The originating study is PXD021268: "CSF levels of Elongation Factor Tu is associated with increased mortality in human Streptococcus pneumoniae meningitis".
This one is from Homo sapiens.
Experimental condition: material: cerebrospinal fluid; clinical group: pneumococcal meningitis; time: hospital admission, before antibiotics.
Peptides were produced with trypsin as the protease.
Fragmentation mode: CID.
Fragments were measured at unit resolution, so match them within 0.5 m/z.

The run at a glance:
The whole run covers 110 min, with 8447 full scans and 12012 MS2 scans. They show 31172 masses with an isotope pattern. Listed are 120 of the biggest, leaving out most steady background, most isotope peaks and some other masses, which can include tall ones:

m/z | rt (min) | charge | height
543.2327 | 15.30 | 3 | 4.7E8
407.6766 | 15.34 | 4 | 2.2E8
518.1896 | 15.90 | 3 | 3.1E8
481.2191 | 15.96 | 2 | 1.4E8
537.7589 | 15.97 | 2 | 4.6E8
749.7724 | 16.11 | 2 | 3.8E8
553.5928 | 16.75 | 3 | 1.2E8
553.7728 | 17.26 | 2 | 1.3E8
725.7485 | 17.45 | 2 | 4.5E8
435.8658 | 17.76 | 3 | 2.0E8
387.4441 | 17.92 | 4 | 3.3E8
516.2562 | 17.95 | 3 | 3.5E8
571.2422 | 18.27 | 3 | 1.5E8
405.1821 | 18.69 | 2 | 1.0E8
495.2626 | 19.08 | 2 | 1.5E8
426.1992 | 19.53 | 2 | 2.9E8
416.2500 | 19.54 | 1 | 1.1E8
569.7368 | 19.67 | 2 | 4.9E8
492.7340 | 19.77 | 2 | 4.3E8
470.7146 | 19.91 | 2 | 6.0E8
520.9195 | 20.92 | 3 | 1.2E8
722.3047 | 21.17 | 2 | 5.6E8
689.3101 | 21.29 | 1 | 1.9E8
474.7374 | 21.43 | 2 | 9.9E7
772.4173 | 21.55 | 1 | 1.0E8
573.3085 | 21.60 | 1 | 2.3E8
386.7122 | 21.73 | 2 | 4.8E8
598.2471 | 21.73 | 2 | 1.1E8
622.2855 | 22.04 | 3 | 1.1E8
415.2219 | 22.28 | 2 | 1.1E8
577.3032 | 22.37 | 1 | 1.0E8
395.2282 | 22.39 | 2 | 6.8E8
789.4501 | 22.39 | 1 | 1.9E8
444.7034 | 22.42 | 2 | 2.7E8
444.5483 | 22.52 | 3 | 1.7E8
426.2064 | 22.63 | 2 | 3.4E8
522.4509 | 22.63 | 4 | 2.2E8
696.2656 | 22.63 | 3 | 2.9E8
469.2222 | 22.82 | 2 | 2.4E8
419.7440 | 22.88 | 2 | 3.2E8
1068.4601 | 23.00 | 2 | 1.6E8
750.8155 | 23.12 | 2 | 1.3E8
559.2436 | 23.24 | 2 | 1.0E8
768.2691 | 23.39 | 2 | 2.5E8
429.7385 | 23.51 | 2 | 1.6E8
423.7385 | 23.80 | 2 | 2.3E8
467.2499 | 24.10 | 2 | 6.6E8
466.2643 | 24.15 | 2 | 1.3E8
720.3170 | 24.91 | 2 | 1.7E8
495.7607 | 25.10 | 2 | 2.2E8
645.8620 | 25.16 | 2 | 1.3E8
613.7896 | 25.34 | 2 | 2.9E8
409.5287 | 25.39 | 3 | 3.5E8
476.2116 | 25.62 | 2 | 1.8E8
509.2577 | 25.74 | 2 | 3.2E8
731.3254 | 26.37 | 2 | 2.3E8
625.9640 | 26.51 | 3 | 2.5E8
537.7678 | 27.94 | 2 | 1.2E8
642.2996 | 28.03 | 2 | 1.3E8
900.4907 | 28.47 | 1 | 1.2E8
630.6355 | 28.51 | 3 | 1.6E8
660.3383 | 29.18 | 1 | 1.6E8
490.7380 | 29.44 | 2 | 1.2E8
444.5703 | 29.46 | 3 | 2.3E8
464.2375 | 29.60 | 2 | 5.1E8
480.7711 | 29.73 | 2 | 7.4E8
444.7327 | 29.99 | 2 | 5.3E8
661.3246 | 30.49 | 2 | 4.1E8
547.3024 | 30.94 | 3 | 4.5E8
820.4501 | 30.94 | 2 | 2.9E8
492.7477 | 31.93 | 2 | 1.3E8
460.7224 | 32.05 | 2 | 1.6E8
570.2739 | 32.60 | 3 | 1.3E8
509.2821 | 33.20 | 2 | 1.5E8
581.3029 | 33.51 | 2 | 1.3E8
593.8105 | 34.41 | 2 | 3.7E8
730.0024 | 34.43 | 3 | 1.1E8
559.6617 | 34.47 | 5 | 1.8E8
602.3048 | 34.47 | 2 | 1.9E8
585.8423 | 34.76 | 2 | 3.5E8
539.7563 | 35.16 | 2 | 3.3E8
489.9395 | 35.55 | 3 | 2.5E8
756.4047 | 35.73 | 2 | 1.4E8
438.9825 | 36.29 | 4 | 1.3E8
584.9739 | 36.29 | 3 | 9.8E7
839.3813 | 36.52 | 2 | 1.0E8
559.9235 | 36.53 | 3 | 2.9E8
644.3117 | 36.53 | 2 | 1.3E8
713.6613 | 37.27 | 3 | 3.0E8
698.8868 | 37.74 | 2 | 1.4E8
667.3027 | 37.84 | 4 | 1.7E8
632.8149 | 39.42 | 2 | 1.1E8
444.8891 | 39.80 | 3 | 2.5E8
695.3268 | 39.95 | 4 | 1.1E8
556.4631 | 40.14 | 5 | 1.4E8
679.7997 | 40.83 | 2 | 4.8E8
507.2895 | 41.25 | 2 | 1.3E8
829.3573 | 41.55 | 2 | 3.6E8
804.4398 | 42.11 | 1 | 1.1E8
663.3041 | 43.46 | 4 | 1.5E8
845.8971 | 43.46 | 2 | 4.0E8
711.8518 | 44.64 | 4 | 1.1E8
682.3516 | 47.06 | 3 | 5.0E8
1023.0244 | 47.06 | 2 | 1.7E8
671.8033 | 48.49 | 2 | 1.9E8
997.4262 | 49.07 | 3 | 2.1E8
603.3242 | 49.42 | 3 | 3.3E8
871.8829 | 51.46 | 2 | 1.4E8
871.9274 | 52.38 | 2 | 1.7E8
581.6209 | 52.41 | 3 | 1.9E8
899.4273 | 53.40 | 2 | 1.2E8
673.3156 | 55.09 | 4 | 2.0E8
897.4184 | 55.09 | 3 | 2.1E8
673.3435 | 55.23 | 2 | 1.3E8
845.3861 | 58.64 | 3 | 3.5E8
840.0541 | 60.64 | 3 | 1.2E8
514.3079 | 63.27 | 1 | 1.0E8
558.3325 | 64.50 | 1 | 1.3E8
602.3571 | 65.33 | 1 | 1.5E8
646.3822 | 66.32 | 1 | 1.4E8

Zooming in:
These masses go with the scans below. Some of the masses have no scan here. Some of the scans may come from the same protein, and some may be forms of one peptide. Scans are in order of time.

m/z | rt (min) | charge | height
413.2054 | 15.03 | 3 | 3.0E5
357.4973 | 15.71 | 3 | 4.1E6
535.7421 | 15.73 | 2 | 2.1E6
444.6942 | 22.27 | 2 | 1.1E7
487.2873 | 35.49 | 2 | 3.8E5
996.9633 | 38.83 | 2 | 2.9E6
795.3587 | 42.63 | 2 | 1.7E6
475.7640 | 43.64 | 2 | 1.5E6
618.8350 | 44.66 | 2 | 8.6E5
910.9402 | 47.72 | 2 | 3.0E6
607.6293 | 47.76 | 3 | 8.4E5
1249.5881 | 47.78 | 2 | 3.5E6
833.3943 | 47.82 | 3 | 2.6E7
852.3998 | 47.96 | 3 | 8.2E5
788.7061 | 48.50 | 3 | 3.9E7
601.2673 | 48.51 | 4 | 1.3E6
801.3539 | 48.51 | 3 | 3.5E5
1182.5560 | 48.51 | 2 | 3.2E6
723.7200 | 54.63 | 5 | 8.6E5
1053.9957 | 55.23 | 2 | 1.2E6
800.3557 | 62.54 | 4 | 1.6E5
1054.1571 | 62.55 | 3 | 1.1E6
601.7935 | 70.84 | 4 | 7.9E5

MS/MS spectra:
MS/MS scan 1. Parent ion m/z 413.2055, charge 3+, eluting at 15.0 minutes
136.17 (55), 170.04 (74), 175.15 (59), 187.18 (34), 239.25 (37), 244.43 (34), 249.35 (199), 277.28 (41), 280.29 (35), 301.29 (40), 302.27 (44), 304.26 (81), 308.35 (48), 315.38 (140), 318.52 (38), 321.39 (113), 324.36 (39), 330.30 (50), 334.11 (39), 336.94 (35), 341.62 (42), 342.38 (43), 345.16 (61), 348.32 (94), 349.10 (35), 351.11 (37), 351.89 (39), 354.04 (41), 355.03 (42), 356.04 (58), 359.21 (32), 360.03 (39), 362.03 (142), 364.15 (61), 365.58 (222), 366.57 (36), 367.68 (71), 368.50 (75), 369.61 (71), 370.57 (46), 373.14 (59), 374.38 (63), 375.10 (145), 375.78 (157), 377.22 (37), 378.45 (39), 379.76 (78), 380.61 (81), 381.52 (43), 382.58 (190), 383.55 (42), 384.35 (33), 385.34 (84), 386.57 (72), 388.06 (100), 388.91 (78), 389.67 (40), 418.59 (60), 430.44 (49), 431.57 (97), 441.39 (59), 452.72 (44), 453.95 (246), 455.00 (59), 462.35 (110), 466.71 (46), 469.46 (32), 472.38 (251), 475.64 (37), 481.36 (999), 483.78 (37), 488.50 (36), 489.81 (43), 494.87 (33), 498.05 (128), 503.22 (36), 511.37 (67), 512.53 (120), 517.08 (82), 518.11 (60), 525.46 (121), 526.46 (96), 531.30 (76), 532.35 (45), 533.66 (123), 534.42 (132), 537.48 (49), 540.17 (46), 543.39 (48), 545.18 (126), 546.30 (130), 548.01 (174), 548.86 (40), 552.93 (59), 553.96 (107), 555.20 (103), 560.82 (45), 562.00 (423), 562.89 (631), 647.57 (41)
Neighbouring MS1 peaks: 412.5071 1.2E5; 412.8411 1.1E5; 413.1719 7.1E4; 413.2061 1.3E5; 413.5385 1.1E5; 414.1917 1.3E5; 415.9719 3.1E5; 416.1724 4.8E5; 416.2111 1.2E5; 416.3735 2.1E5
Matches: no peptide assigned

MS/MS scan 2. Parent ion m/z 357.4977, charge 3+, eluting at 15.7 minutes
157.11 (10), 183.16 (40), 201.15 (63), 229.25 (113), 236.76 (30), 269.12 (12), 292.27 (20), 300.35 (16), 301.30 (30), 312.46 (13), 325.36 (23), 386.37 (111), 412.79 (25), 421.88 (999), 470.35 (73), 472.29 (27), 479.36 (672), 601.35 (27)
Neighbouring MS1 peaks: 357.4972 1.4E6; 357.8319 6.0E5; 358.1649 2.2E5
Matches:
  LDAAVEC(+57.02)HR (confidence 99%)
Protein: Hemopexin (HPX, P02790)
Peak labels:
229.25  b2+
236.76  y3++
300.35  b3+
301.30  y4++
386.37  y6++
412.79  y7-H2O++
421.88  y7++
470.35  b5+
472.29  y3+
479.36  y8++
601.35  y4+

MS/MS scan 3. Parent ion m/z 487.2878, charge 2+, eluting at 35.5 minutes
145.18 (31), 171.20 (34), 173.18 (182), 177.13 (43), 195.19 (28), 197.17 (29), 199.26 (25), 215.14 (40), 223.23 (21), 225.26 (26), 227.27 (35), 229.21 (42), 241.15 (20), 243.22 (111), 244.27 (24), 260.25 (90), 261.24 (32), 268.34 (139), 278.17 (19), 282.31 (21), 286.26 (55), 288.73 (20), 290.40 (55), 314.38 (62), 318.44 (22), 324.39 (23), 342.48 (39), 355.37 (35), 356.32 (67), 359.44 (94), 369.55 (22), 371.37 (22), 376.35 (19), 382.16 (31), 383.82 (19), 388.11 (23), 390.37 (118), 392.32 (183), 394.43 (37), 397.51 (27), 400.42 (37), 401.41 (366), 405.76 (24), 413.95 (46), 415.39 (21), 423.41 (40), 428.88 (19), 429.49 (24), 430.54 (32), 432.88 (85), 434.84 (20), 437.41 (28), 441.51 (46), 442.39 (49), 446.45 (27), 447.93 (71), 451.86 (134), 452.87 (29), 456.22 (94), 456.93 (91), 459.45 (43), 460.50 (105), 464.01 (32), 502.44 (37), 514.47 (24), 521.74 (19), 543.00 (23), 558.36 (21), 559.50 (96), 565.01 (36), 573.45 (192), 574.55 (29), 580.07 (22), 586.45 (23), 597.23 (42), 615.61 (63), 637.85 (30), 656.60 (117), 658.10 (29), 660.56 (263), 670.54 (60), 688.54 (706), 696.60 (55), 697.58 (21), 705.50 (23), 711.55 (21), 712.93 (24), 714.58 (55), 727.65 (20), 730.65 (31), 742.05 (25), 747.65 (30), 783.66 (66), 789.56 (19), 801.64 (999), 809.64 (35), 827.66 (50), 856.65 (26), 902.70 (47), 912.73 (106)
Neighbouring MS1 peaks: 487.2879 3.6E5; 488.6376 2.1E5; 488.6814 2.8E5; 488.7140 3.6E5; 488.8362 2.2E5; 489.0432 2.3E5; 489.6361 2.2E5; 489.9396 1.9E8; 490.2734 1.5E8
Matches:
  ATLDTLVLK (confidence 99%)
Protein: Leucine-rich alpha-2-glycoprotein (LRG1, P02750)
Peak labels:
145.18  a2+
173.18  b2+
243.22  y2-NH3+
260.25  y2+
268.34  b3-H2O+
286.26  b3+
359.44  y3+
392.32  y7-H2O++
401.41  b4+ or y7++
451.86  y8++
502.44  b5+
573.45  y5+
574.55  y5+ M+1
670.54  y6-H2O+
688.54  y6+
696.60  b7-H2O+
697.58  b7-H2O+ M+1
714.58  b7+
783.66  y7-H2O+
801.64  y7+
809.64  b8-H2O+
827.66  b8+
902.70  y8+

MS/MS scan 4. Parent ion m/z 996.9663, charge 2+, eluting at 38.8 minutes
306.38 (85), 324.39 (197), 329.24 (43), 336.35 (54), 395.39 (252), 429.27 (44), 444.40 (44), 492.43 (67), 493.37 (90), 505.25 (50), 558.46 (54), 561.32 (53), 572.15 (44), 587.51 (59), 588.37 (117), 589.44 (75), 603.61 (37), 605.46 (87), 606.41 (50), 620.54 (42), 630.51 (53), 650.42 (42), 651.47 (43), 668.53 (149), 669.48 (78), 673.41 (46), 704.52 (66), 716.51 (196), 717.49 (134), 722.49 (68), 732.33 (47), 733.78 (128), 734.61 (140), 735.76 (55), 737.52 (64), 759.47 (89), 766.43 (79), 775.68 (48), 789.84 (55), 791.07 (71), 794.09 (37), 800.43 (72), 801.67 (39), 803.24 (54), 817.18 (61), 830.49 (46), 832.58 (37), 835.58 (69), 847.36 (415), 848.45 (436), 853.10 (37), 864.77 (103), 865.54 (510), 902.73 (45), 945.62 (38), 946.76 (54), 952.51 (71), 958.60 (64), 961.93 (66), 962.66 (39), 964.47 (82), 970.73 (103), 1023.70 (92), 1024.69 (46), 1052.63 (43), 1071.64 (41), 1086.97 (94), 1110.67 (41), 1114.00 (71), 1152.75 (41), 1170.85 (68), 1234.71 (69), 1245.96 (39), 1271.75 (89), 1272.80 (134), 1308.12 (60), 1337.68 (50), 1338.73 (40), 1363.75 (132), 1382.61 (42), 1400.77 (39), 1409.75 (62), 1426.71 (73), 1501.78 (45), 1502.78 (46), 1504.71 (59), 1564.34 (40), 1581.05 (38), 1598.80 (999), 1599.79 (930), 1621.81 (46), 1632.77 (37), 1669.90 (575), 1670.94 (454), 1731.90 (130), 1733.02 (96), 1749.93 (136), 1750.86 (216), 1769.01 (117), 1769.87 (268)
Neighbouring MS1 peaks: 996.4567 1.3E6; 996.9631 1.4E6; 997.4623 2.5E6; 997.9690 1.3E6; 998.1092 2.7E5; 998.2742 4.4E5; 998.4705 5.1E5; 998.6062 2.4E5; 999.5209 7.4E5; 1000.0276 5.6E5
Matches:
  SHVAPTETFTYEWTVPK (confidence 99%)
Protein: Ceruloplasmin (CP, P00450)
Peak labels:
306.38  b3-H2O+
324.39  b3+
395.39  b4+
444.40  y4+
492.43  b5+
630.51  y5+
704.52  b7-H2O+
722.49  b7+
759.47  y6+
835.58  y14++
952.51  b9-H2O+
970.73  b9+
1023.70  y8+
1024.69  y8+ M+1
1071.64  b10+
1152.75  y9-H2O+
1234.71  b11+
1271.75  y10+
1363.75  b12+
1400.77  y11+
1501.78  y12+
1502.78  y12+ M+1
1598.80  y13+
1599.79  y13+ M+1
1632.77  b14-H2O+
1669.90  y14+
1670.94  y14+ M+1
1731.90  b15-H2O+
1733.02  b15-H2O+ M+1
1749.93  b15+
1769.01  y15+

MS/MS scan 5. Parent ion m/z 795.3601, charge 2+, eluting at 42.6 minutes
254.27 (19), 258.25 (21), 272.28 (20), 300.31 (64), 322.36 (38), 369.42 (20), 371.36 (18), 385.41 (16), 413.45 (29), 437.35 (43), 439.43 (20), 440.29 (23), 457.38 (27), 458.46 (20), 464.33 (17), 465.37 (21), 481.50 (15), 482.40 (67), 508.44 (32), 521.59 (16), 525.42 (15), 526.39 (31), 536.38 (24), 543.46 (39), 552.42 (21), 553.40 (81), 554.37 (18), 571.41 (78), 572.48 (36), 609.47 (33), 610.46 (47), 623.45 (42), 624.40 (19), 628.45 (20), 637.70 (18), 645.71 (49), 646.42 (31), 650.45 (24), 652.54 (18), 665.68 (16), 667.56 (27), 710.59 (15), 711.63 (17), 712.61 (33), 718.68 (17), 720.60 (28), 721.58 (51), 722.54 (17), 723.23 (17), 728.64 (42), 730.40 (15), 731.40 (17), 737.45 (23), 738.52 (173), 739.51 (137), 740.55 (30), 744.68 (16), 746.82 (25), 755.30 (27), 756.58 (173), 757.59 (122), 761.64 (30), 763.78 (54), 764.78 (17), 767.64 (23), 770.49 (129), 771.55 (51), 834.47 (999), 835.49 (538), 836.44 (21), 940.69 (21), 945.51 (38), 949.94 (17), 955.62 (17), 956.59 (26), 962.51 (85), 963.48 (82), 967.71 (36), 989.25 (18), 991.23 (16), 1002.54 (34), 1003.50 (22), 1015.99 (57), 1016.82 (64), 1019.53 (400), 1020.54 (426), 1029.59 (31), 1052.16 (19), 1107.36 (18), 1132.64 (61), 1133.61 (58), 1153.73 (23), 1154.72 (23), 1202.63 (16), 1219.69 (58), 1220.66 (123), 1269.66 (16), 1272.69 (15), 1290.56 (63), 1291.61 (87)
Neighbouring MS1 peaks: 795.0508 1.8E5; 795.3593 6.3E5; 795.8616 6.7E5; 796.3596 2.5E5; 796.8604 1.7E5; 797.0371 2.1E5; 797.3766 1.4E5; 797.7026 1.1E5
Matches:
  LWASLGQPNWDM(+15.99)R (confidence 99%)
Protein: Leucine-rich alpha-2-glycoprotein (LRG1, P02750)
Peak labels:
300.31  b2+
322.36  y2+
437.35  y3+
440.29  b4-H2O+
543.46  a5+
553.40  b5-H2O+
554.37  b5-H2O+ M+1
571.41  b5+
572.48  b5+ M+1
623.45  y4+
624.40  y4+ M+1
628.45  b6+
737.45  y5+
738.52  b7-H2O+
756.58  b7+
834.47  y6+
835.49  y6+ M+1
945.51  y7-NH3+
962.51  y7+
967.71  b9+
1002.54  y8-NH3+
1003.50  y8-NH3+ M+1
1019.53  y8+
1132.64  y9+
1153.73  b10+
1219.69  y10+

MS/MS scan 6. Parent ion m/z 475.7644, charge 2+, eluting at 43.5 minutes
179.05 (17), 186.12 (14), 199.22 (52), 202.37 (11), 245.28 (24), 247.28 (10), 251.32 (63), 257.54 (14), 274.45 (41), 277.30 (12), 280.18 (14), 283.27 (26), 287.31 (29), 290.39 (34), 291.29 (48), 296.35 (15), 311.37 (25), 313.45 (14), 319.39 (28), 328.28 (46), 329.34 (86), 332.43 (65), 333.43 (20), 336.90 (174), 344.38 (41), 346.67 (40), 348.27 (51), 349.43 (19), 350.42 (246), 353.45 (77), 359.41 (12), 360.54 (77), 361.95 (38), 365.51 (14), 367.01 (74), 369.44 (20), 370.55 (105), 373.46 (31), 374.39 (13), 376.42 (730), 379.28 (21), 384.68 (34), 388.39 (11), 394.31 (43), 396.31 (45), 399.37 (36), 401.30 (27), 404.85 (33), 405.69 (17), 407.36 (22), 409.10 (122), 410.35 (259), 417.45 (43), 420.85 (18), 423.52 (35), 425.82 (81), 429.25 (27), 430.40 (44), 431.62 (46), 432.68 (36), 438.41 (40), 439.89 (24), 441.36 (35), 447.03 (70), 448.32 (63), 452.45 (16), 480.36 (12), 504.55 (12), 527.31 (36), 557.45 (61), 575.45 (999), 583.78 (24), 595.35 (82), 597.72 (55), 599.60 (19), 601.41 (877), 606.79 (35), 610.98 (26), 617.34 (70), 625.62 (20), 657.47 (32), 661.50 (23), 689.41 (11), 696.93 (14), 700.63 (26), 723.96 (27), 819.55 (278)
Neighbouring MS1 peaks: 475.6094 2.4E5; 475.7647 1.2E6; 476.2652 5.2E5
Matches:
  HLVPGAPFL (confidence 99%)
Protein: Complement C4-B (C4B, P0C0L5) (or a close relative)
Peak labels:
251.32  b2+
332.43  b3-H2O+
336.90  b7++
350.42  b3+
376.42  y3+
410.35  b8++
557.45  b6-H2O+
575.45  b6+
601.41  y6+
700.63  y7+
819.55  b8+

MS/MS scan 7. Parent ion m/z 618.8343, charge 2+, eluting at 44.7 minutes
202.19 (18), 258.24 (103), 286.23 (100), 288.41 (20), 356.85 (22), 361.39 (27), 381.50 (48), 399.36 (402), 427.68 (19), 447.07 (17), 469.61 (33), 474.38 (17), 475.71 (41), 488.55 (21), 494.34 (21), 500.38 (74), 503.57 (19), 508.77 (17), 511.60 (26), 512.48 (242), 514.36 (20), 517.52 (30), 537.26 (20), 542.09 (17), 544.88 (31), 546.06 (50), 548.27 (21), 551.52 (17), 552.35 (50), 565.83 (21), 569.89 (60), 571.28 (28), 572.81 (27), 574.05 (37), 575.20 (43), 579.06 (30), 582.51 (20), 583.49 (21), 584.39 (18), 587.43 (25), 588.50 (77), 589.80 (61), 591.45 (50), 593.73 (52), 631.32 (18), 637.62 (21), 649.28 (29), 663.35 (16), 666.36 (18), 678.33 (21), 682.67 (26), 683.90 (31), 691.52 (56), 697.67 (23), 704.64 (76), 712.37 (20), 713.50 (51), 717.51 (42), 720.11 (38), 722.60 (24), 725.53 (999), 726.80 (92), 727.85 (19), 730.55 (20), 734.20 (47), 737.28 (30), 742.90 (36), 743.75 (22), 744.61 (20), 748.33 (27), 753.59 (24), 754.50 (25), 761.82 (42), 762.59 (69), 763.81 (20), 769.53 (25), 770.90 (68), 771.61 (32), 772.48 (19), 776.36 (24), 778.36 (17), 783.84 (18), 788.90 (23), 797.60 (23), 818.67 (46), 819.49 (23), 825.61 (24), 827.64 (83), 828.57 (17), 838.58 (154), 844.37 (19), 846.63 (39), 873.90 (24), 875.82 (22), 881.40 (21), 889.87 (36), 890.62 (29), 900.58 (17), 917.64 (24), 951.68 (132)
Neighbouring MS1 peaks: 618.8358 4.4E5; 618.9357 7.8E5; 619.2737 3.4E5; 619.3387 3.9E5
Matches:
  (+57.02)-DLLLPQPDLR (confidence 40%)
  D(+57.02)LLLPQPDLR (confidence 10%)
The doubt is over which residue is modified.
Protein: Leucine-rich alpha-2-glycoprotein (LRG1, P02750), if the peptide is right
Peak labels for the leading candidate:
258.24  a2+
286.23  b2+
399.36  b3+
494.34  b4-H2O+
500.38  y4+
512.48  b4+
591.45  b5-H2O+
725.53  y6+
838.58  y7+
951.68  y8+

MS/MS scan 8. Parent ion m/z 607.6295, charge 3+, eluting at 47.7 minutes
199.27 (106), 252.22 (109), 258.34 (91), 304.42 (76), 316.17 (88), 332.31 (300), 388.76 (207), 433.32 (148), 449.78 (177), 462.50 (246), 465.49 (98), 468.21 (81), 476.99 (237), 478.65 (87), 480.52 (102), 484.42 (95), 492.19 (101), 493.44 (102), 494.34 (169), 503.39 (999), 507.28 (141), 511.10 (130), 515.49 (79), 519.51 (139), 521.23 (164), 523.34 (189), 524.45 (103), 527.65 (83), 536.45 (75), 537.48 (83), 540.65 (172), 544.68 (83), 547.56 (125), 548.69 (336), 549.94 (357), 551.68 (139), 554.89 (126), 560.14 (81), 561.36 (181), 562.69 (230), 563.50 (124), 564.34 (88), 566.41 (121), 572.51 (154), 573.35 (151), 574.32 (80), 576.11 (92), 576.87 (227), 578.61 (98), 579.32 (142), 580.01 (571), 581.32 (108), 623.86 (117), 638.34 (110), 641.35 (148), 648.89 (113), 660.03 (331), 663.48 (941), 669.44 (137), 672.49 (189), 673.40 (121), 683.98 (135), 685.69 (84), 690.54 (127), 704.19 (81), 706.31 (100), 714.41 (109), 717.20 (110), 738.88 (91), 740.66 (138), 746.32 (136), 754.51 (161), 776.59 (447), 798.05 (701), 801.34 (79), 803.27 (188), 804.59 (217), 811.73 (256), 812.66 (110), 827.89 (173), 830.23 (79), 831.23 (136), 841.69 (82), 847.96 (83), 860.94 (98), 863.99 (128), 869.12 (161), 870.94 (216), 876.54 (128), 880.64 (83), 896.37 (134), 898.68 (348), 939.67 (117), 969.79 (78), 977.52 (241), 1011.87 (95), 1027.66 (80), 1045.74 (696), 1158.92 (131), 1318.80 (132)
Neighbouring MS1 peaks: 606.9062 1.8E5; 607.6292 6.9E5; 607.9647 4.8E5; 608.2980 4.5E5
Matches:
  IILDSVDAAFIC(+57.02)PGSSR (confidence 99%)
Protein: Hemopexin (HPX, P02790)
Peak labels:
332.31  y3-NH3+ or y6++
462.50  y8++
503.39  y5+
523.34  b10++
580.01  b11++
660.03  b12++
663.48  y6+
683.98  y13++
776.59  y7+
798.05  y15++
880.64  b9-H2O+
898.68  b9+
1027.66  b10-H2O+
1045.74  b10+
1318.80  b12+

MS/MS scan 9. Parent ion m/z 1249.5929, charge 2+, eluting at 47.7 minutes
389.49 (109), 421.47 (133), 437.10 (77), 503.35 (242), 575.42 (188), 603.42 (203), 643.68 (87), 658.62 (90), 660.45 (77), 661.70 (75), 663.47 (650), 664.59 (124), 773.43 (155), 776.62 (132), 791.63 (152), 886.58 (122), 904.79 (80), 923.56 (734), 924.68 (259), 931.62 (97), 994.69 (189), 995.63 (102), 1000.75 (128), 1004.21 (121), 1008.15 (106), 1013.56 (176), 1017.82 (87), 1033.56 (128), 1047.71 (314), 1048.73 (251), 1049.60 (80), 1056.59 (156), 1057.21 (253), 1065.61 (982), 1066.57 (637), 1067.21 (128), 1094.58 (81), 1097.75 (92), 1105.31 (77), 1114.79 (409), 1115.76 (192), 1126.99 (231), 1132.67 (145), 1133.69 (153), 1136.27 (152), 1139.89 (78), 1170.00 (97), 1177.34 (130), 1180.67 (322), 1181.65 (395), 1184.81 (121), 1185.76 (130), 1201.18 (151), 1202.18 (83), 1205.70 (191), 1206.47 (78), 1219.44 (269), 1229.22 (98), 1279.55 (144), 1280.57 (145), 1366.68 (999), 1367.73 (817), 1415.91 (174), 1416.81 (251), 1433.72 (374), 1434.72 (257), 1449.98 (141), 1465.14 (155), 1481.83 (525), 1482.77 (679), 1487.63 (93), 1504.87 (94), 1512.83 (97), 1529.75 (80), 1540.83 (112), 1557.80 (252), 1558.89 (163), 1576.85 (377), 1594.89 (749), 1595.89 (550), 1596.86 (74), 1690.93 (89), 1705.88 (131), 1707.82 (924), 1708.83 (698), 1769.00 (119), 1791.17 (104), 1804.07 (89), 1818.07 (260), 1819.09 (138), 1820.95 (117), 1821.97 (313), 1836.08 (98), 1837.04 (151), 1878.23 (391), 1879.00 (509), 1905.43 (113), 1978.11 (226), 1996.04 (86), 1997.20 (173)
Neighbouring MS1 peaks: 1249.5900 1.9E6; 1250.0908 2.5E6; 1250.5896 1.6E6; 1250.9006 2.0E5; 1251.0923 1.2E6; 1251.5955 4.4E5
Against scan 8, this peptide measures about 677.30 Da heavier. The two peak together, so the shorter may have broken off the longer in the ion source. Shared peaks include that scan's y5+, y6+ and y7+. Shifted by that mass: that scan's b12+ to 1996.04 (b19+ here).
Matches:
  EVGTPHGIILDSVDAAFIC(+57.02)PGSSR (confidence 99%)
Protein: Hemopexin (HPX, P02790)
Peak labels:
503.35  y5+
603.42  b6-H2O+
660.45  b7-H2O+
663.47  y6+
664.59  y6+ M+1
773.43  b8-H2O+
776.62  y7+
791.63  b8+
886.58  b9-H2O+
904.79  b9+
923.56  y8+
924.68  y8+ M+1
994.69  y9+
995.63  y9+ M+1
1008.15  y19++
1017.82  b10+
1056.59  y20++
1065.61  y10+
1066.57  y10+ M+1
1114.79  b11-H2O+
1115.76  b11-H2O+ M+1
1132.67  b11+
1180.67  y11+
1279.55  y12+
1280.57  y12+ M+1
1366.68  y13+
1367.73  y13+ M+1
1415.91  b14-H2O+
1433.72  b14+
1434.72  b14+ M+1
1481.83  y14+
1504.87  b15+
1557.80  b16-H2O+
1558.89  b16-H2O+ M+1
1594.89  y15+
1595.89  y15+ M+1
1690.93  y16-NH3+
1707.82  y16+
1708.83  y16+ M+1
1804.07  y17-NH3+
1818.07  b18-H2O+
1819.09  b18-H2O+ M+1
1820.95  y17+
1836.08  b18+
1878.23  y18+
1978.11  b19-H2O+
1996.04  b19+

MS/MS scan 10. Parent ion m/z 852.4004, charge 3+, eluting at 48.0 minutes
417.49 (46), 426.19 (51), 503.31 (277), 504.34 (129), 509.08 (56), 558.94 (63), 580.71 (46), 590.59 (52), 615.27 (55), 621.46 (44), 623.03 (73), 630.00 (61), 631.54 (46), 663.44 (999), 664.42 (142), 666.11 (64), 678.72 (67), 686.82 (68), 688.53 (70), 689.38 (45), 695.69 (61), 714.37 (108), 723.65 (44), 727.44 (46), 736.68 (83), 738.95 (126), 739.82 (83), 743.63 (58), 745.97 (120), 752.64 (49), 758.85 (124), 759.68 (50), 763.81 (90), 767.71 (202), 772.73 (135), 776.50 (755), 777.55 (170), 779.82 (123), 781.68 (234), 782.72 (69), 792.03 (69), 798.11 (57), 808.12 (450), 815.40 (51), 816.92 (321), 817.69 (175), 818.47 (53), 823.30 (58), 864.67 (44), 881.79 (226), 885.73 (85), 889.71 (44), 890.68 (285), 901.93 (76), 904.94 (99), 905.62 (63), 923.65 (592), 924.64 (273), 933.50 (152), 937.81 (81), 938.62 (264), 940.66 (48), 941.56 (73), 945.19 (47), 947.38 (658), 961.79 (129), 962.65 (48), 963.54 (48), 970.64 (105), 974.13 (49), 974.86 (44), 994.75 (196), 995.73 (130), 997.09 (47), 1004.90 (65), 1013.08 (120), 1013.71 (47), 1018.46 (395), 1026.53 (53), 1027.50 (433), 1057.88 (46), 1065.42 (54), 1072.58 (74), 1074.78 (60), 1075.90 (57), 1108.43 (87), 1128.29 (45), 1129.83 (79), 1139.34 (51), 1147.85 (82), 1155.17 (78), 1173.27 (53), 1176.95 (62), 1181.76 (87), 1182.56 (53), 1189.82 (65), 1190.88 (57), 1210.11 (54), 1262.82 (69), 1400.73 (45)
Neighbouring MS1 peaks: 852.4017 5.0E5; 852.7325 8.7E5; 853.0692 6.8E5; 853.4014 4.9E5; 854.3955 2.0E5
Matches:
  (+57.02)-EVGTPHGIILDSVDAAFIC(+57.02)PGSSR (confidence 35%)
  EVGTPH(+57.02)GIILDSVDAAFIC(+57.02)PGSSR (confidence 20%)
  E(+57.02)VGTPHGIILDSVDAAFIC(+57.02)PGSSR (confidence 15%)
The doubt is over which residue is modified.
Protein: Hemopexin (HPX, P02790), if the peptide is right
Peak labels for the leading candidate:
503.31  y5+
663.44  y6+
664.42  y6+ M+1
688.53  b13++
745.97  b14++
772.73  b15-H2O++
776.50  y7+
777.55  y7+ M+1
781.68  b15++
798.11  y15++
808.12  b16-H2O++
816.92  b16++
881.79  b17-H2O++
890.68  b17++
905.62  y8-H2O+
923.65  y8+
924.64  y8+ M+1
947.38  b18++
961.79  b9+
962.65  b9+ M+1
994.75  y9+
995.73  y9+ M+1
1018.46  b19-H2O++
1027.50  b19++
1074.78  b10+
1147.85  b22++
1189.82  b11+
1190.88  b11+ M+1

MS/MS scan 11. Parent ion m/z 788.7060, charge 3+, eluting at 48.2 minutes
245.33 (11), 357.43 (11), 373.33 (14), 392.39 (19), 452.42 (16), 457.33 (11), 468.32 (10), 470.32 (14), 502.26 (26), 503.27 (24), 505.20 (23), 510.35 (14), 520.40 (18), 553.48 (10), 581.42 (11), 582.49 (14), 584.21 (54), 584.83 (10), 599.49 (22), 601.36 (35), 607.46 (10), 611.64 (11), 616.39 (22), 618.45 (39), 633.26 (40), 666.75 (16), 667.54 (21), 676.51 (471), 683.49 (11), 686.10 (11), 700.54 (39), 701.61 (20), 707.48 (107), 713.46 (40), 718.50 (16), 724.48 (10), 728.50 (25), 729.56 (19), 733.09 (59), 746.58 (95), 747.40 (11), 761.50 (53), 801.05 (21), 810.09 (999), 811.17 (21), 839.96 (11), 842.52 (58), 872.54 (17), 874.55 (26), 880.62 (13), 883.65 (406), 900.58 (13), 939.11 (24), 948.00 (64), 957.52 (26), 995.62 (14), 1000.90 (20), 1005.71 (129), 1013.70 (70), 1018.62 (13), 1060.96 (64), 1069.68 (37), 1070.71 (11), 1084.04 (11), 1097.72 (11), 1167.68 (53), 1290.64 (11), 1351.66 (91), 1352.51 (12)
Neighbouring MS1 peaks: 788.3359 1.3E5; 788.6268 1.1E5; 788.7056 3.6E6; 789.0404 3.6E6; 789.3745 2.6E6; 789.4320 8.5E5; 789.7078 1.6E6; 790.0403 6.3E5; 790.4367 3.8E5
Against scan 2, the neutral mass is about 1293.62 Da heavier. Recurring here: that scan's y4+. Shifted by that mass, divided by the ion's charge: scan 2's y3++ to 883.65 (y16++ here), y4++ to 948.00 (y17++ here).
Matches:
  LLQDEFPGIPSPLDAAVEC(+57.02)HR (confidence 99%)
Protein: Hemopexin (HPX, P02790)
Peak labels:
601.36  y4+
667.54  y12-H2O++
676.51  y12++
700.54  y5+
701.61  y5+ M+1
707.48  y19-H2O+++
713.46  y19+++
728.50  b6-H2O+
733.09  y13++
746.58  b6+
747.40  b6+ M+1
761.50  y14++
801.05  y15-H2O++
810.09  y15++
842.52  y7+
883.65  y16++
948.00  y17++
957.52  y8+
1005.71  y18++
1013.70  b9+
1069.68  y19++
1167.68  y10+
1351.66  y12+
1352.51  y12+ M+1

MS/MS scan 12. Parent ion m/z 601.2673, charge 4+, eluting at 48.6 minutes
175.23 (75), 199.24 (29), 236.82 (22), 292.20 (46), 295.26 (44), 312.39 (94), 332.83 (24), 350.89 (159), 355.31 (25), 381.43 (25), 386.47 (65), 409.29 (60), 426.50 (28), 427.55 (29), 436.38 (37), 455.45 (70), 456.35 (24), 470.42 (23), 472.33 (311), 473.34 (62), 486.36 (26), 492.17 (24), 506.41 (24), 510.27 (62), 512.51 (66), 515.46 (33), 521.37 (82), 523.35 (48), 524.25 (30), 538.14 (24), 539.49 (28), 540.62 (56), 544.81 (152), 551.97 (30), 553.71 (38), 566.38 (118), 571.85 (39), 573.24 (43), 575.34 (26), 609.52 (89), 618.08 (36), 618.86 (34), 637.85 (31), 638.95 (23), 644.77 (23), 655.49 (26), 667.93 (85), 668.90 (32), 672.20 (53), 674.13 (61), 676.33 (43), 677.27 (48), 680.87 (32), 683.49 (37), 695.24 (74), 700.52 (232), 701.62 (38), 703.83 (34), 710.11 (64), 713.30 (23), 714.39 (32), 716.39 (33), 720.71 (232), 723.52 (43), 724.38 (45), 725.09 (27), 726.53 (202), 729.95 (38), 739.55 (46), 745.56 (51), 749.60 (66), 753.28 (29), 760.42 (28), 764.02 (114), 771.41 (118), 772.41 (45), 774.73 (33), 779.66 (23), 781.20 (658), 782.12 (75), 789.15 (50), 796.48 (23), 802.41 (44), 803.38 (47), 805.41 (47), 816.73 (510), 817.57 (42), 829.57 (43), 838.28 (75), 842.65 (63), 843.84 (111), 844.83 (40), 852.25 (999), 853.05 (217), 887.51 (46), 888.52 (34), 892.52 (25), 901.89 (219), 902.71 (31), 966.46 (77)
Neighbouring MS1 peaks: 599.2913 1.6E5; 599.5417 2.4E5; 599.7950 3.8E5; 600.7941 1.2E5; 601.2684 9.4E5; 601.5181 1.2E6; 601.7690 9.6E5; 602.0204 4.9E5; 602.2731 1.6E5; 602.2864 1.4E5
Matches:
  LLQDEFPGIPSPLDAAVEC(+57.02)HR with a calcium ion in place of two protons (+37.947 Da); the site is not settled (confidence 90%)
Protein: Hemopexin (HPX, P02790)
Peak labels:
175.23  y1+
312.39  y2+
350.89  y5++
355.31  b3+
470.42  b4+
472.33  y3+
473.34  y3+ M+1
700.52  y5+
701.62  y5+ M+1
764.02  y20+++
771.41  y6+
772.41  y6+ M+1
781.20  b14++
816.73  b15++
852.25  b16++
901.89  b17++

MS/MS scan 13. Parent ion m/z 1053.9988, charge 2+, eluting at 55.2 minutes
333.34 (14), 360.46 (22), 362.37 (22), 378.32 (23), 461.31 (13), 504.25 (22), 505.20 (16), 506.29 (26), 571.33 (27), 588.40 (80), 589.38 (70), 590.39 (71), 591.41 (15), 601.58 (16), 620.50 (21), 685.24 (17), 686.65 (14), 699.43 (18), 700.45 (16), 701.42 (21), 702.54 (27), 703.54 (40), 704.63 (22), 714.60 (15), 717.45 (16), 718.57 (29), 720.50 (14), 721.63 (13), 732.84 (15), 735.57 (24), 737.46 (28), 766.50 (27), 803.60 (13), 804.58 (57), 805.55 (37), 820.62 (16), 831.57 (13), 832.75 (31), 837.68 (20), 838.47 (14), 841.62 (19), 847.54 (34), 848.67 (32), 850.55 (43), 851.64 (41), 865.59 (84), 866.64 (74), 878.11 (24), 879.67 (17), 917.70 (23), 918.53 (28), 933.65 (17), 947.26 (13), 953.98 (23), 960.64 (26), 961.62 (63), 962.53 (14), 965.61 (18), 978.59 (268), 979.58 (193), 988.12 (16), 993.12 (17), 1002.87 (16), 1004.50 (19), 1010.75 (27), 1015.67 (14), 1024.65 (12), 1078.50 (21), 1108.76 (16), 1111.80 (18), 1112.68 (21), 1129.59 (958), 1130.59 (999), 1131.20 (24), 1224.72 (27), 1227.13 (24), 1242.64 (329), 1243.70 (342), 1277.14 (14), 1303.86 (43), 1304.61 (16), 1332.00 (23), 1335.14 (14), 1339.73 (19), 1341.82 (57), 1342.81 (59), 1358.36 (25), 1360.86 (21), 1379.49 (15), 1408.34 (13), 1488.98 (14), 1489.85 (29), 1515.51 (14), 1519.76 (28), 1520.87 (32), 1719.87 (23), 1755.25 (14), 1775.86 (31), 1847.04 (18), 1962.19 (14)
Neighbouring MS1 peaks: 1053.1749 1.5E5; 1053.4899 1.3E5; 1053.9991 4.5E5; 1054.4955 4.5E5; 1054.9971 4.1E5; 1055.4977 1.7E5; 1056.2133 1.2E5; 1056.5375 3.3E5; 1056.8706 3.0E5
Matches:
  IFQDDFVIPDISEPGTWK (confidence 99%)
Protein: Complement C4-B (C4B, P0C0L5) (or a close relative)
Peak labels:
504.25  b4+
571.33  y5-NH3+
588.40  y5+
766.50  b6+
804.58  y7+
805.55  y7+ M+1
847.54  b7-H2O+
865.59  b7+
917.70  y8+
960.64  b8-H2O+
961.62  b8-NH3+
962.53  b8-NH3+ M+1
978.59  b8+
979.58  b8+ M+1
1112.68  y10-NH3+
1129.59  y10+
1224.72  y11-H2O+
1242.64  y11+
1303.86  b11+
1341.82  y12+
1342.81  y12+ M+1
1519.76  b13+
1520.87  b13+ M+1

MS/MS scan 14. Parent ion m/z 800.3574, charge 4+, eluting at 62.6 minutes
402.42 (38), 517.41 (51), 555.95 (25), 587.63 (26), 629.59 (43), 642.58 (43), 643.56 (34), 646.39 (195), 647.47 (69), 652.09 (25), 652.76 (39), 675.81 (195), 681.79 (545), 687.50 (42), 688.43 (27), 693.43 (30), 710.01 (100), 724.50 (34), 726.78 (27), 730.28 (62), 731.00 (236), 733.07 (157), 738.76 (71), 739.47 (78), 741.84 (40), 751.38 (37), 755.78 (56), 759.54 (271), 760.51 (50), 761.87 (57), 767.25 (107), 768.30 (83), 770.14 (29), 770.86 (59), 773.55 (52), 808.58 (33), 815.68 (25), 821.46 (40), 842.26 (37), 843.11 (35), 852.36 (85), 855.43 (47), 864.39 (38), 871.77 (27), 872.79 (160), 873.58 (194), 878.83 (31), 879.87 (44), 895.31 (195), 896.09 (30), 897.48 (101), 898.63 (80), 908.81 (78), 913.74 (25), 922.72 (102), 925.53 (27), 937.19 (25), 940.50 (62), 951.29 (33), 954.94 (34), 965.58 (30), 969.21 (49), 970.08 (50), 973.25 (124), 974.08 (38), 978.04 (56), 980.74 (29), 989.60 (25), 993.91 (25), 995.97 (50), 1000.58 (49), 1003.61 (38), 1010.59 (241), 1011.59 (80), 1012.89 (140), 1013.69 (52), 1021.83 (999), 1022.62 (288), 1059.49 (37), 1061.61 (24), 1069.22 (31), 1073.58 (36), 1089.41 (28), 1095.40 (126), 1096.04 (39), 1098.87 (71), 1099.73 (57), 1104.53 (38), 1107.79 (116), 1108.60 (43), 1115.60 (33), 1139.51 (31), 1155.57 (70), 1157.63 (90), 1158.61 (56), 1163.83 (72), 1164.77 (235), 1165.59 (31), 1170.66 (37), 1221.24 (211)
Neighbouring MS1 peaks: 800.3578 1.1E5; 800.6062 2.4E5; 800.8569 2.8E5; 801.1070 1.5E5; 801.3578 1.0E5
Matches: no peptide assigned

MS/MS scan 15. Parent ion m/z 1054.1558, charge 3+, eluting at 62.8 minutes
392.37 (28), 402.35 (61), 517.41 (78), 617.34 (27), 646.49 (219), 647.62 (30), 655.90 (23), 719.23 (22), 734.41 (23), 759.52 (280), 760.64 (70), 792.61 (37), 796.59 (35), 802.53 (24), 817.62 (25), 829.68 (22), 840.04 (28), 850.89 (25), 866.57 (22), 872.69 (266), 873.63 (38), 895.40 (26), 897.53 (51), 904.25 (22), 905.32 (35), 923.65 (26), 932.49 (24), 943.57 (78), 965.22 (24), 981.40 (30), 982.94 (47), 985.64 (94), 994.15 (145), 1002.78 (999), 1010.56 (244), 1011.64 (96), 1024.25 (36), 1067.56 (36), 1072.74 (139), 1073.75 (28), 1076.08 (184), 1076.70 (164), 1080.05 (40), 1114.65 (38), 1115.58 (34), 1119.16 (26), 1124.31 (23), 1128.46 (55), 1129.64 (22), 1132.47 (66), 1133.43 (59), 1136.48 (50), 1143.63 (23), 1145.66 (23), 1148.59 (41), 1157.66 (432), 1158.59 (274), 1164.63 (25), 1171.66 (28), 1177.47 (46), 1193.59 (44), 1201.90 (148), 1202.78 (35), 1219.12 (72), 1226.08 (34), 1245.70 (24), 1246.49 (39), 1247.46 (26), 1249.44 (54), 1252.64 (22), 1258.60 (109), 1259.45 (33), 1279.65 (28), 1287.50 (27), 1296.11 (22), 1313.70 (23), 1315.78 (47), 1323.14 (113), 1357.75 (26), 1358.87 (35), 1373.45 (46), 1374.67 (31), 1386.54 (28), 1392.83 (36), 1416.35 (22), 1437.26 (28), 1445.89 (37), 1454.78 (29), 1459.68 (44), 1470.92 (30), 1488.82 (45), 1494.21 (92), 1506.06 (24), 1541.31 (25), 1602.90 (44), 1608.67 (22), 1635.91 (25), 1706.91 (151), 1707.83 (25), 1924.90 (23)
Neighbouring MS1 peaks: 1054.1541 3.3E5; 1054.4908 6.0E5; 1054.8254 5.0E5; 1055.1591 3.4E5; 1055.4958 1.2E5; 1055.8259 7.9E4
Matches:
  DVDKEFYLFPTVFDENESLLLEDNIR (confidence 99%)
Protein: Ceruloplasmin (CP, P00450)
Peak labels:
402.35  y3+
517.41  y4+
646.49  y5+
647.62  y5+ M+1
734.41  b6+
759.52  y6+
760.64  y6+ M+1
872.69  y7+
873.63  y7+ M+1
897.53  b7+
923.65  b15++
985.64  y8+
1002.78  y17++
1010.56  b8+
1011.64  b8+ M+1
1072.74  y9+
1073.75  y9+ M+1
1076.08  y18++
1157.66  b9+
1158.59  b9+ M+1
1201.90  b20++ or y10+
1258.60  b21++
1315.78  y11+
1323.14  b22++
1416.35  y23++
1437.26  b24++
1454.78  b12+
1494.21  b25++
1706.91  y14+
1707.83  y14+ M+1

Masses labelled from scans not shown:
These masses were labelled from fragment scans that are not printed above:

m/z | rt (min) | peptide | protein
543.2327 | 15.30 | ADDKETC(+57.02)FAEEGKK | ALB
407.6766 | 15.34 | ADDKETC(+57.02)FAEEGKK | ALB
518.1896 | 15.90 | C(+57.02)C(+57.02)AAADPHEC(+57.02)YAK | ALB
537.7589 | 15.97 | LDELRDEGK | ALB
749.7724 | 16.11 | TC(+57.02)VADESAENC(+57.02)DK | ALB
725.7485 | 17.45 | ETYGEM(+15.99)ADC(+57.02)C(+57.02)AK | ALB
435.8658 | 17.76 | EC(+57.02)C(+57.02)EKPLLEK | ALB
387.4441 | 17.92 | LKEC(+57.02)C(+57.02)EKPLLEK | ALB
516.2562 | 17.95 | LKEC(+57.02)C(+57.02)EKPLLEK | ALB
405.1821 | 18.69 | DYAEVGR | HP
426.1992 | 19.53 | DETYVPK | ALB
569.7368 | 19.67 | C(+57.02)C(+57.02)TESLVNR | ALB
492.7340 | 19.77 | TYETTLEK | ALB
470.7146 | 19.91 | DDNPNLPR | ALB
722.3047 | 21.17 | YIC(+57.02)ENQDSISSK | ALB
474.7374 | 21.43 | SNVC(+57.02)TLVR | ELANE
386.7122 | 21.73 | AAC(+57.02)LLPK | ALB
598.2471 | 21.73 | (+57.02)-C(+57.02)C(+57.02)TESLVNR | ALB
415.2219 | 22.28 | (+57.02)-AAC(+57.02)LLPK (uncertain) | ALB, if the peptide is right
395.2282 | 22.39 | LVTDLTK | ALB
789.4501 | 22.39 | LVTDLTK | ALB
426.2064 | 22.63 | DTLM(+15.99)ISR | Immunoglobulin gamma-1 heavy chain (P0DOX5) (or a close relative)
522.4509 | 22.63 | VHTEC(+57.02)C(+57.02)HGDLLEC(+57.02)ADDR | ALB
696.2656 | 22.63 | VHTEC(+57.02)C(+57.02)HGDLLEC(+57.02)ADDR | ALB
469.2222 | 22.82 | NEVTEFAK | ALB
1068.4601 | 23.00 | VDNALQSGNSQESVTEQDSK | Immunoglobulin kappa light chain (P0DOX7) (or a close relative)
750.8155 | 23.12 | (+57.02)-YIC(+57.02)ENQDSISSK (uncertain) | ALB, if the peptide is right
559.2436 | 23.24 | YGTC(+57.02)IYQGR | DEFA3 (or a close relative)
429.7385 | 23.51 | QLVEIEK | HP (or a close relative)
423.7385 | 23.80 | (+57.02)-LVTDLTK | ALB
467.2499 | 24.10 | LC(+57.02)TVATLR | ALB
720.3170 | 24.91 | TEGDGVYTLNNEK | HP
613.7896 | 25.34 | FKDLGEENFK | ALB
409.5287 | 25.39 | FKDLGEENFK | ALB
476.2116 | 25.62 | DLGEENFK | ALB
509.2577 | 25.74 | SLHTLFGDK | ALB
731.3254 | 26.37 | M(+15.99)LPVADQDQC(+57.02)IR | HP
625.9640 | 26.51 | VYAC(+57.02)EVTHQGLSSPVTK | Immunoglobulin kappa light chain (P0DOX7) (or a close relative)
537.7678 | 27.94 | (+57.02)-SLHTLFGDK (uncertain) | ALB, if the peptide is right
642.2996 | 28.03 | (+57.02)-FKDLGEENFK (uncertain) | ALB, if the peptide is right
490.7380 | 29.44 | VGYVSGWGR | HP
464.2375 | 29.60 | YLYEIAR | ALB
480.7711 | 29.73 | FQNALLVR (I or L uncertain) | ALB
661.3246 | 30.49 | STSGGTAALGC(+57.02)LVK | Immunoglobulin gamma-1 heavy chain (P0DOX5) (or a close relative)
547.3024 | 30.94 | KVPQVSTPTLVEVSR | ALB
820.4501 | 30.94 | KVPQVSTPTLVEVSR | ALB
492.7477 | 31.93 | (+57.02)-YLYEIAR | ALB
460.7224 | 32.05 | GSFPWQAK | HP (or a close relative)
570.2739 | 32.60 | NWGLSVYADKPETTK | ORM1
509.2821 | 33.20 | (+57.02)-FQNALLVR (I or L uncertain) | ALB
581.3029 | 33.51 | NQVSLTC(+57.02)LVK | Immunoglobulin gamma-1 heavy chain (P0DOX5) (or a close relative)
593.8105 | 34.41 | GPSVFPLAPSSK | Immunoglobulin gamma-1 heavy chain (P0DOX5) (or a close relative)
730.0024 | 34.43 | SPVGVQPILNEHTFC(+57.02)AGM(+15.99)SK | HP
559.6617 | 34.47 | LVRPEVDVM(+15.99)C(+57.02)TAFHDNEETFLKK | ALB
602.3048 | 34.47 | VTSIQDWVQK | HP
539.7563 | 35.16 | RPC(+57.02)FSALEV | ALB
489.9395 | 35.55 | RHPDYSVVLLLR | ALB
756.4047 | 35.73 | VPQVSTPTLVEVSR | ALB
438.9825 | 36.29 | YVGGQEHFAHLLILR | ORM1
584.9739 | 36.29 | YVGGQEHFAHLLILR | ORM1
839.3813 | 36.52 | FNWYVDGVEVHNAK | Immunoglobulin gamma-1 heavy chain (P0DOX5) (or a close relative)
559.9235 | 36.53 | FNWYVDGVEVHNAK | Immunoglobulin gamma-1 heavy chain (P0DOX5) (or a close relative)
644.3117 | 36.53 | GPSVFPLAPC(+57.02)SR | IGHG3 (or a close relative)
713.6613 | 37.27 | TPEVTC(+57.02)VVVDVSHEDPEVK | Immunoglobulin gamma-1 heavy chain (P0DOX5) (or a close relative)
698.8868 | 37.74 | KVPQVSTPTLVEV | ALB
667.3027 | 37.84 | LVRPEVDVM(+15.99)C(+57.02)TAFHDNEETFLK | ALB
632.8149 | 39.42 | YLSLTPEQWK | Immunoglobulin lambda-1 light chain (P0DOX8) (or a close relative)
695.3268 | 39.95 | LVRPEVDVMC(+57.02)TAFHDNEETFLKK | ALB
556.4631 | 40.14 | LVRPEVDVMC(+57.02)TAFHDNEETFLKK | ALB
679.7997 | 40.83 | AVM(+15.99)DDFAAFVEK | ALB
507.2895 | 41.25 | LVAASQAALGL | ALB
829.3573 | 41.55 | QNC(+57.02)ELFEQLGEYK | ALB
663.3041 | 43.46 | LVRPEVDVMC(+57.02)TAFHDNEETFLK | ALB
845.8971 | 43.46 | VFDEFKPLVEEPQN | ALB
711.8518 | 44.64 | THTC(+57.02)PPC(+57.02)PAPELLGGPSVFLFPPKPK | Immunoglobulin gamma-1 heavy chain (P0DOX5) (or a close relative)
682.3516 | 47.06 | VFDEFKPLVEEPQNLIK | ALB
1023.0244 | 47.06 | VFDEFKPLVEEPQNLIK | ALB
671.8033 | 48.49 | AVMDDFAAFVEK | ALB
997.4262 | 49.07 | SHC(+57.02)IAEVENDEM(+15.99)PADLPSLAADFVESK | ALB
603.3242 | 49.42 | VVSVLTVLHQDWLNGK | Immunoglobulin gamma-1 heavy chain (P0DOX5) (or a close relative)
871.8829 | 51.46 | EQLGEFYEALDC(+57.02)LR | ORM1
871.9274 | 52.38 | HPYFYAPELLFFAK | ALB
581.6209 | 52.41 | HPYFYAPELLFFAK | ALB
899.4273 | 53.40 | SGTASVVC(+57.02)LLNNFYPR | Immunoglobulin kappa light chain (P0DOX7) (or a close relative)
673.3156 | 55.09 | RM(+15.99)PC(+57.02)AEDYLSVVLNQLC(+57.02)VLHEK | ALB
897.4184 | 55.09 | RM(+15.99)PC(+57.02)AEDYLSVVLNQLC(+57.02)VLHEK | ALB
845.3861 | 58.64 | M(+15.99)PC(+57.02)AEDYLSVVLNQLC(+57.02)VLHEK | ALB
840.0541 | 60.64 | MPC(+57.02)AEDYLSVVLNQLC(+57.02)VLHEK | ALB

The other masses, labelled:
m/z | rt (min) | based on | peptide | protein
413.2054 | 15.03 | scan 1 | unassigned | -
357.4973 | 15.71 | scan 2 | LDAAVEC(+57.02)HR | HPX
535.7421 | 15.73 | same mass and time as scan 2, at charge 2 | LDAAVEC(+57.02)HR | HPX
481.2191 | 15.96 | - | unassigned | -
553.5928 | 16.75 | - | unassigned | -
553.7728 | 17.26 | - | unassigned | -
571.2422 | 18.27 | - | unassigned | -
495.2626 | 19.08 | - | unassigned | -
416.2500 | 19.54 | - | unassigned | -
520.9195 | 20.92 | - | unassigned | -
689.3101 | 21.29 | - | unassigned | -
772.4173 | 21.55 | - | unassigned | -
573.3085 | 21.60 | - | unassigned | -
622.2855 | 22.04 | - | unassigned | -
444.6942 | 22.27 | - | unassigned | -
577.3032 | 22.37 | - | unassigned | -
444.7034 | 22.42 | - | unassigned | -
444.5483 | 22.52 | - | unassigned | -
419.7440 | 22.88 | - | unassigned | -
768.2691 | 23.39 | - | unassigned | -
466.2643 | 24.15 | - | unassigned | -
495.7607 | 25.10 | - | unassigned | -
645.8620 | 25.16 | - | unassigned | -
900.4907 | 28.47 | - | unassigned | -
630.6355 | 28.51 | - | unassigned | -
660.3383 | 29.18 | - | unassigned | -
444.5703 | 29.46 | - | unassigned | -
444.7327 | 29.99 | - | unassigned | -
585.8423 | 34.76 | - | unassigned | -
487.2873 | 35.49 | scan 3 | ATLDTLVLK | LRG1
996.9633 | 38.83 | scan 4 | SHVAPTETFTYEWTVPK | CP
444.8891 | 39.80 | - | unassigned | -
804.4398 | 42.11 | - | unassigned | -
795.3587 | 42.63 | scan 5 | LWASLGQPNWDM(+15.99)R | LRG1
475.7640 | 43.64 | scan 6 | HLVPGAPFL | C4B (or a close relative)
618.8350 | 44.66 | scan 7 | (+57.02)-DLLLPQPDLR (only a guess) | LRG1, if the peptide is right
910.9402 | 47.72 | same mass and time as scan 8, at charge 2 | IILDSVDAAFIC(+57.02)PGSSR | HPX
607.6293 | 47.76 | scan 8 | IILDSVDAAFIC(+57.02)PGSSR | HPX
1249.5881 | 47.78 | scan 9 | EVGTPHGIILDSVDAAFIC(+57.02)PGSSR | HPX
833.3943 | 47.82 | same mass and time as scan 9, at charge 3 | EVGTPHGIILDSVDAAFIC(+57.02)PGSSR | HPX
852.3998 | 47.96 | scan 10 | (+57.02)-EVGTPHGIILDSVDAAFIC(+57.02)PGSSR (only a guess) | HPX, if the peptide is right
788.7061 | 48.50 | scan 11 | LLQDEFPGIPSPLDAAVEC(+57.02)HR | HPX
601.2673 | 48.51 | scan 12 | LLQDEFPGIPSPLDAAVEC(+57.02)HR plus a calcium ion in place of two protons (+37.947 Da), site not determined | HPX
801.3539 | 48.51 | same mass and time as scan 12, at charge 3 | LLQDEFPGIPSPLDAAVEC(+57.02)HR with a calcium ion in place of two protons (+37.947 Da) (unlocalised) | HPX
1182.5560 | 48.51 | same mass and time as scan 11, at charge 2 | LLQDEFPGIPSPLDAAVEC(+57.02)HR | HPX
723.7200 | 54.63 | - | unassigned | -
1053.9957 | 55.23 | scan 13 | IFQDDFVIPDISEPGTWK | C4B (or a close relative)
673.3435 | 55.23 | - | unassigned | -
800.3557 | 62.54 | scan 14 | unassigned | -
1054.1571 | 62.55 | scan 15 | DVDKEFYLFPTVFDENESLLLEDNIR | CP
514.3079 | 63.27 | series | likely a PEG-type polymer or detergent, one of a series 44.026 Da apart in neutral mass | -
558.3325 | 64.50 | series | likely a PEG-type polymer or detergent, one of a series 44.026 Da apart in neutral mass | -
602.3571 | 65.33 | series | likely a PEG-type polymer or detergent, one of a series 44.026 Da apart in neutral mass | -
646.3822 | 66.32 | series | likely a PEG-type polymer or detergent, one of a series 44.026 Da apart in neutral mass | -
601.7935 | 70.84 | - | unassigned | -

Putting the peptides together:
- Scans 2, 8, 9, 11 and 12: 4 peptides of Hemopexin (HPX, P02790). These scans cover residues 131-151 and 348-371 of its 462 residues. Scan 10 may belong here too.
- Scans 3 and 5: 2 peptides of Leucine-rich alpha-2-glycoprotein (LRG1, P02750). These scans cover residues 140-148 and 279-291 of its 347 residues. Scan 7 may belong here too.
- Scans 4 and 15: 2 peptides of Ceruloplasmin (CP, P00450). These scans cover residues 507-523 and 573-598 of its 1065 residues.
- Scans 6 and 13: 2 peptides of Complement C4-B (C4B, P0C0L5). These scans cover residues 197-214 and 377-385 of its 1744 residues. Each could also come from a close relative.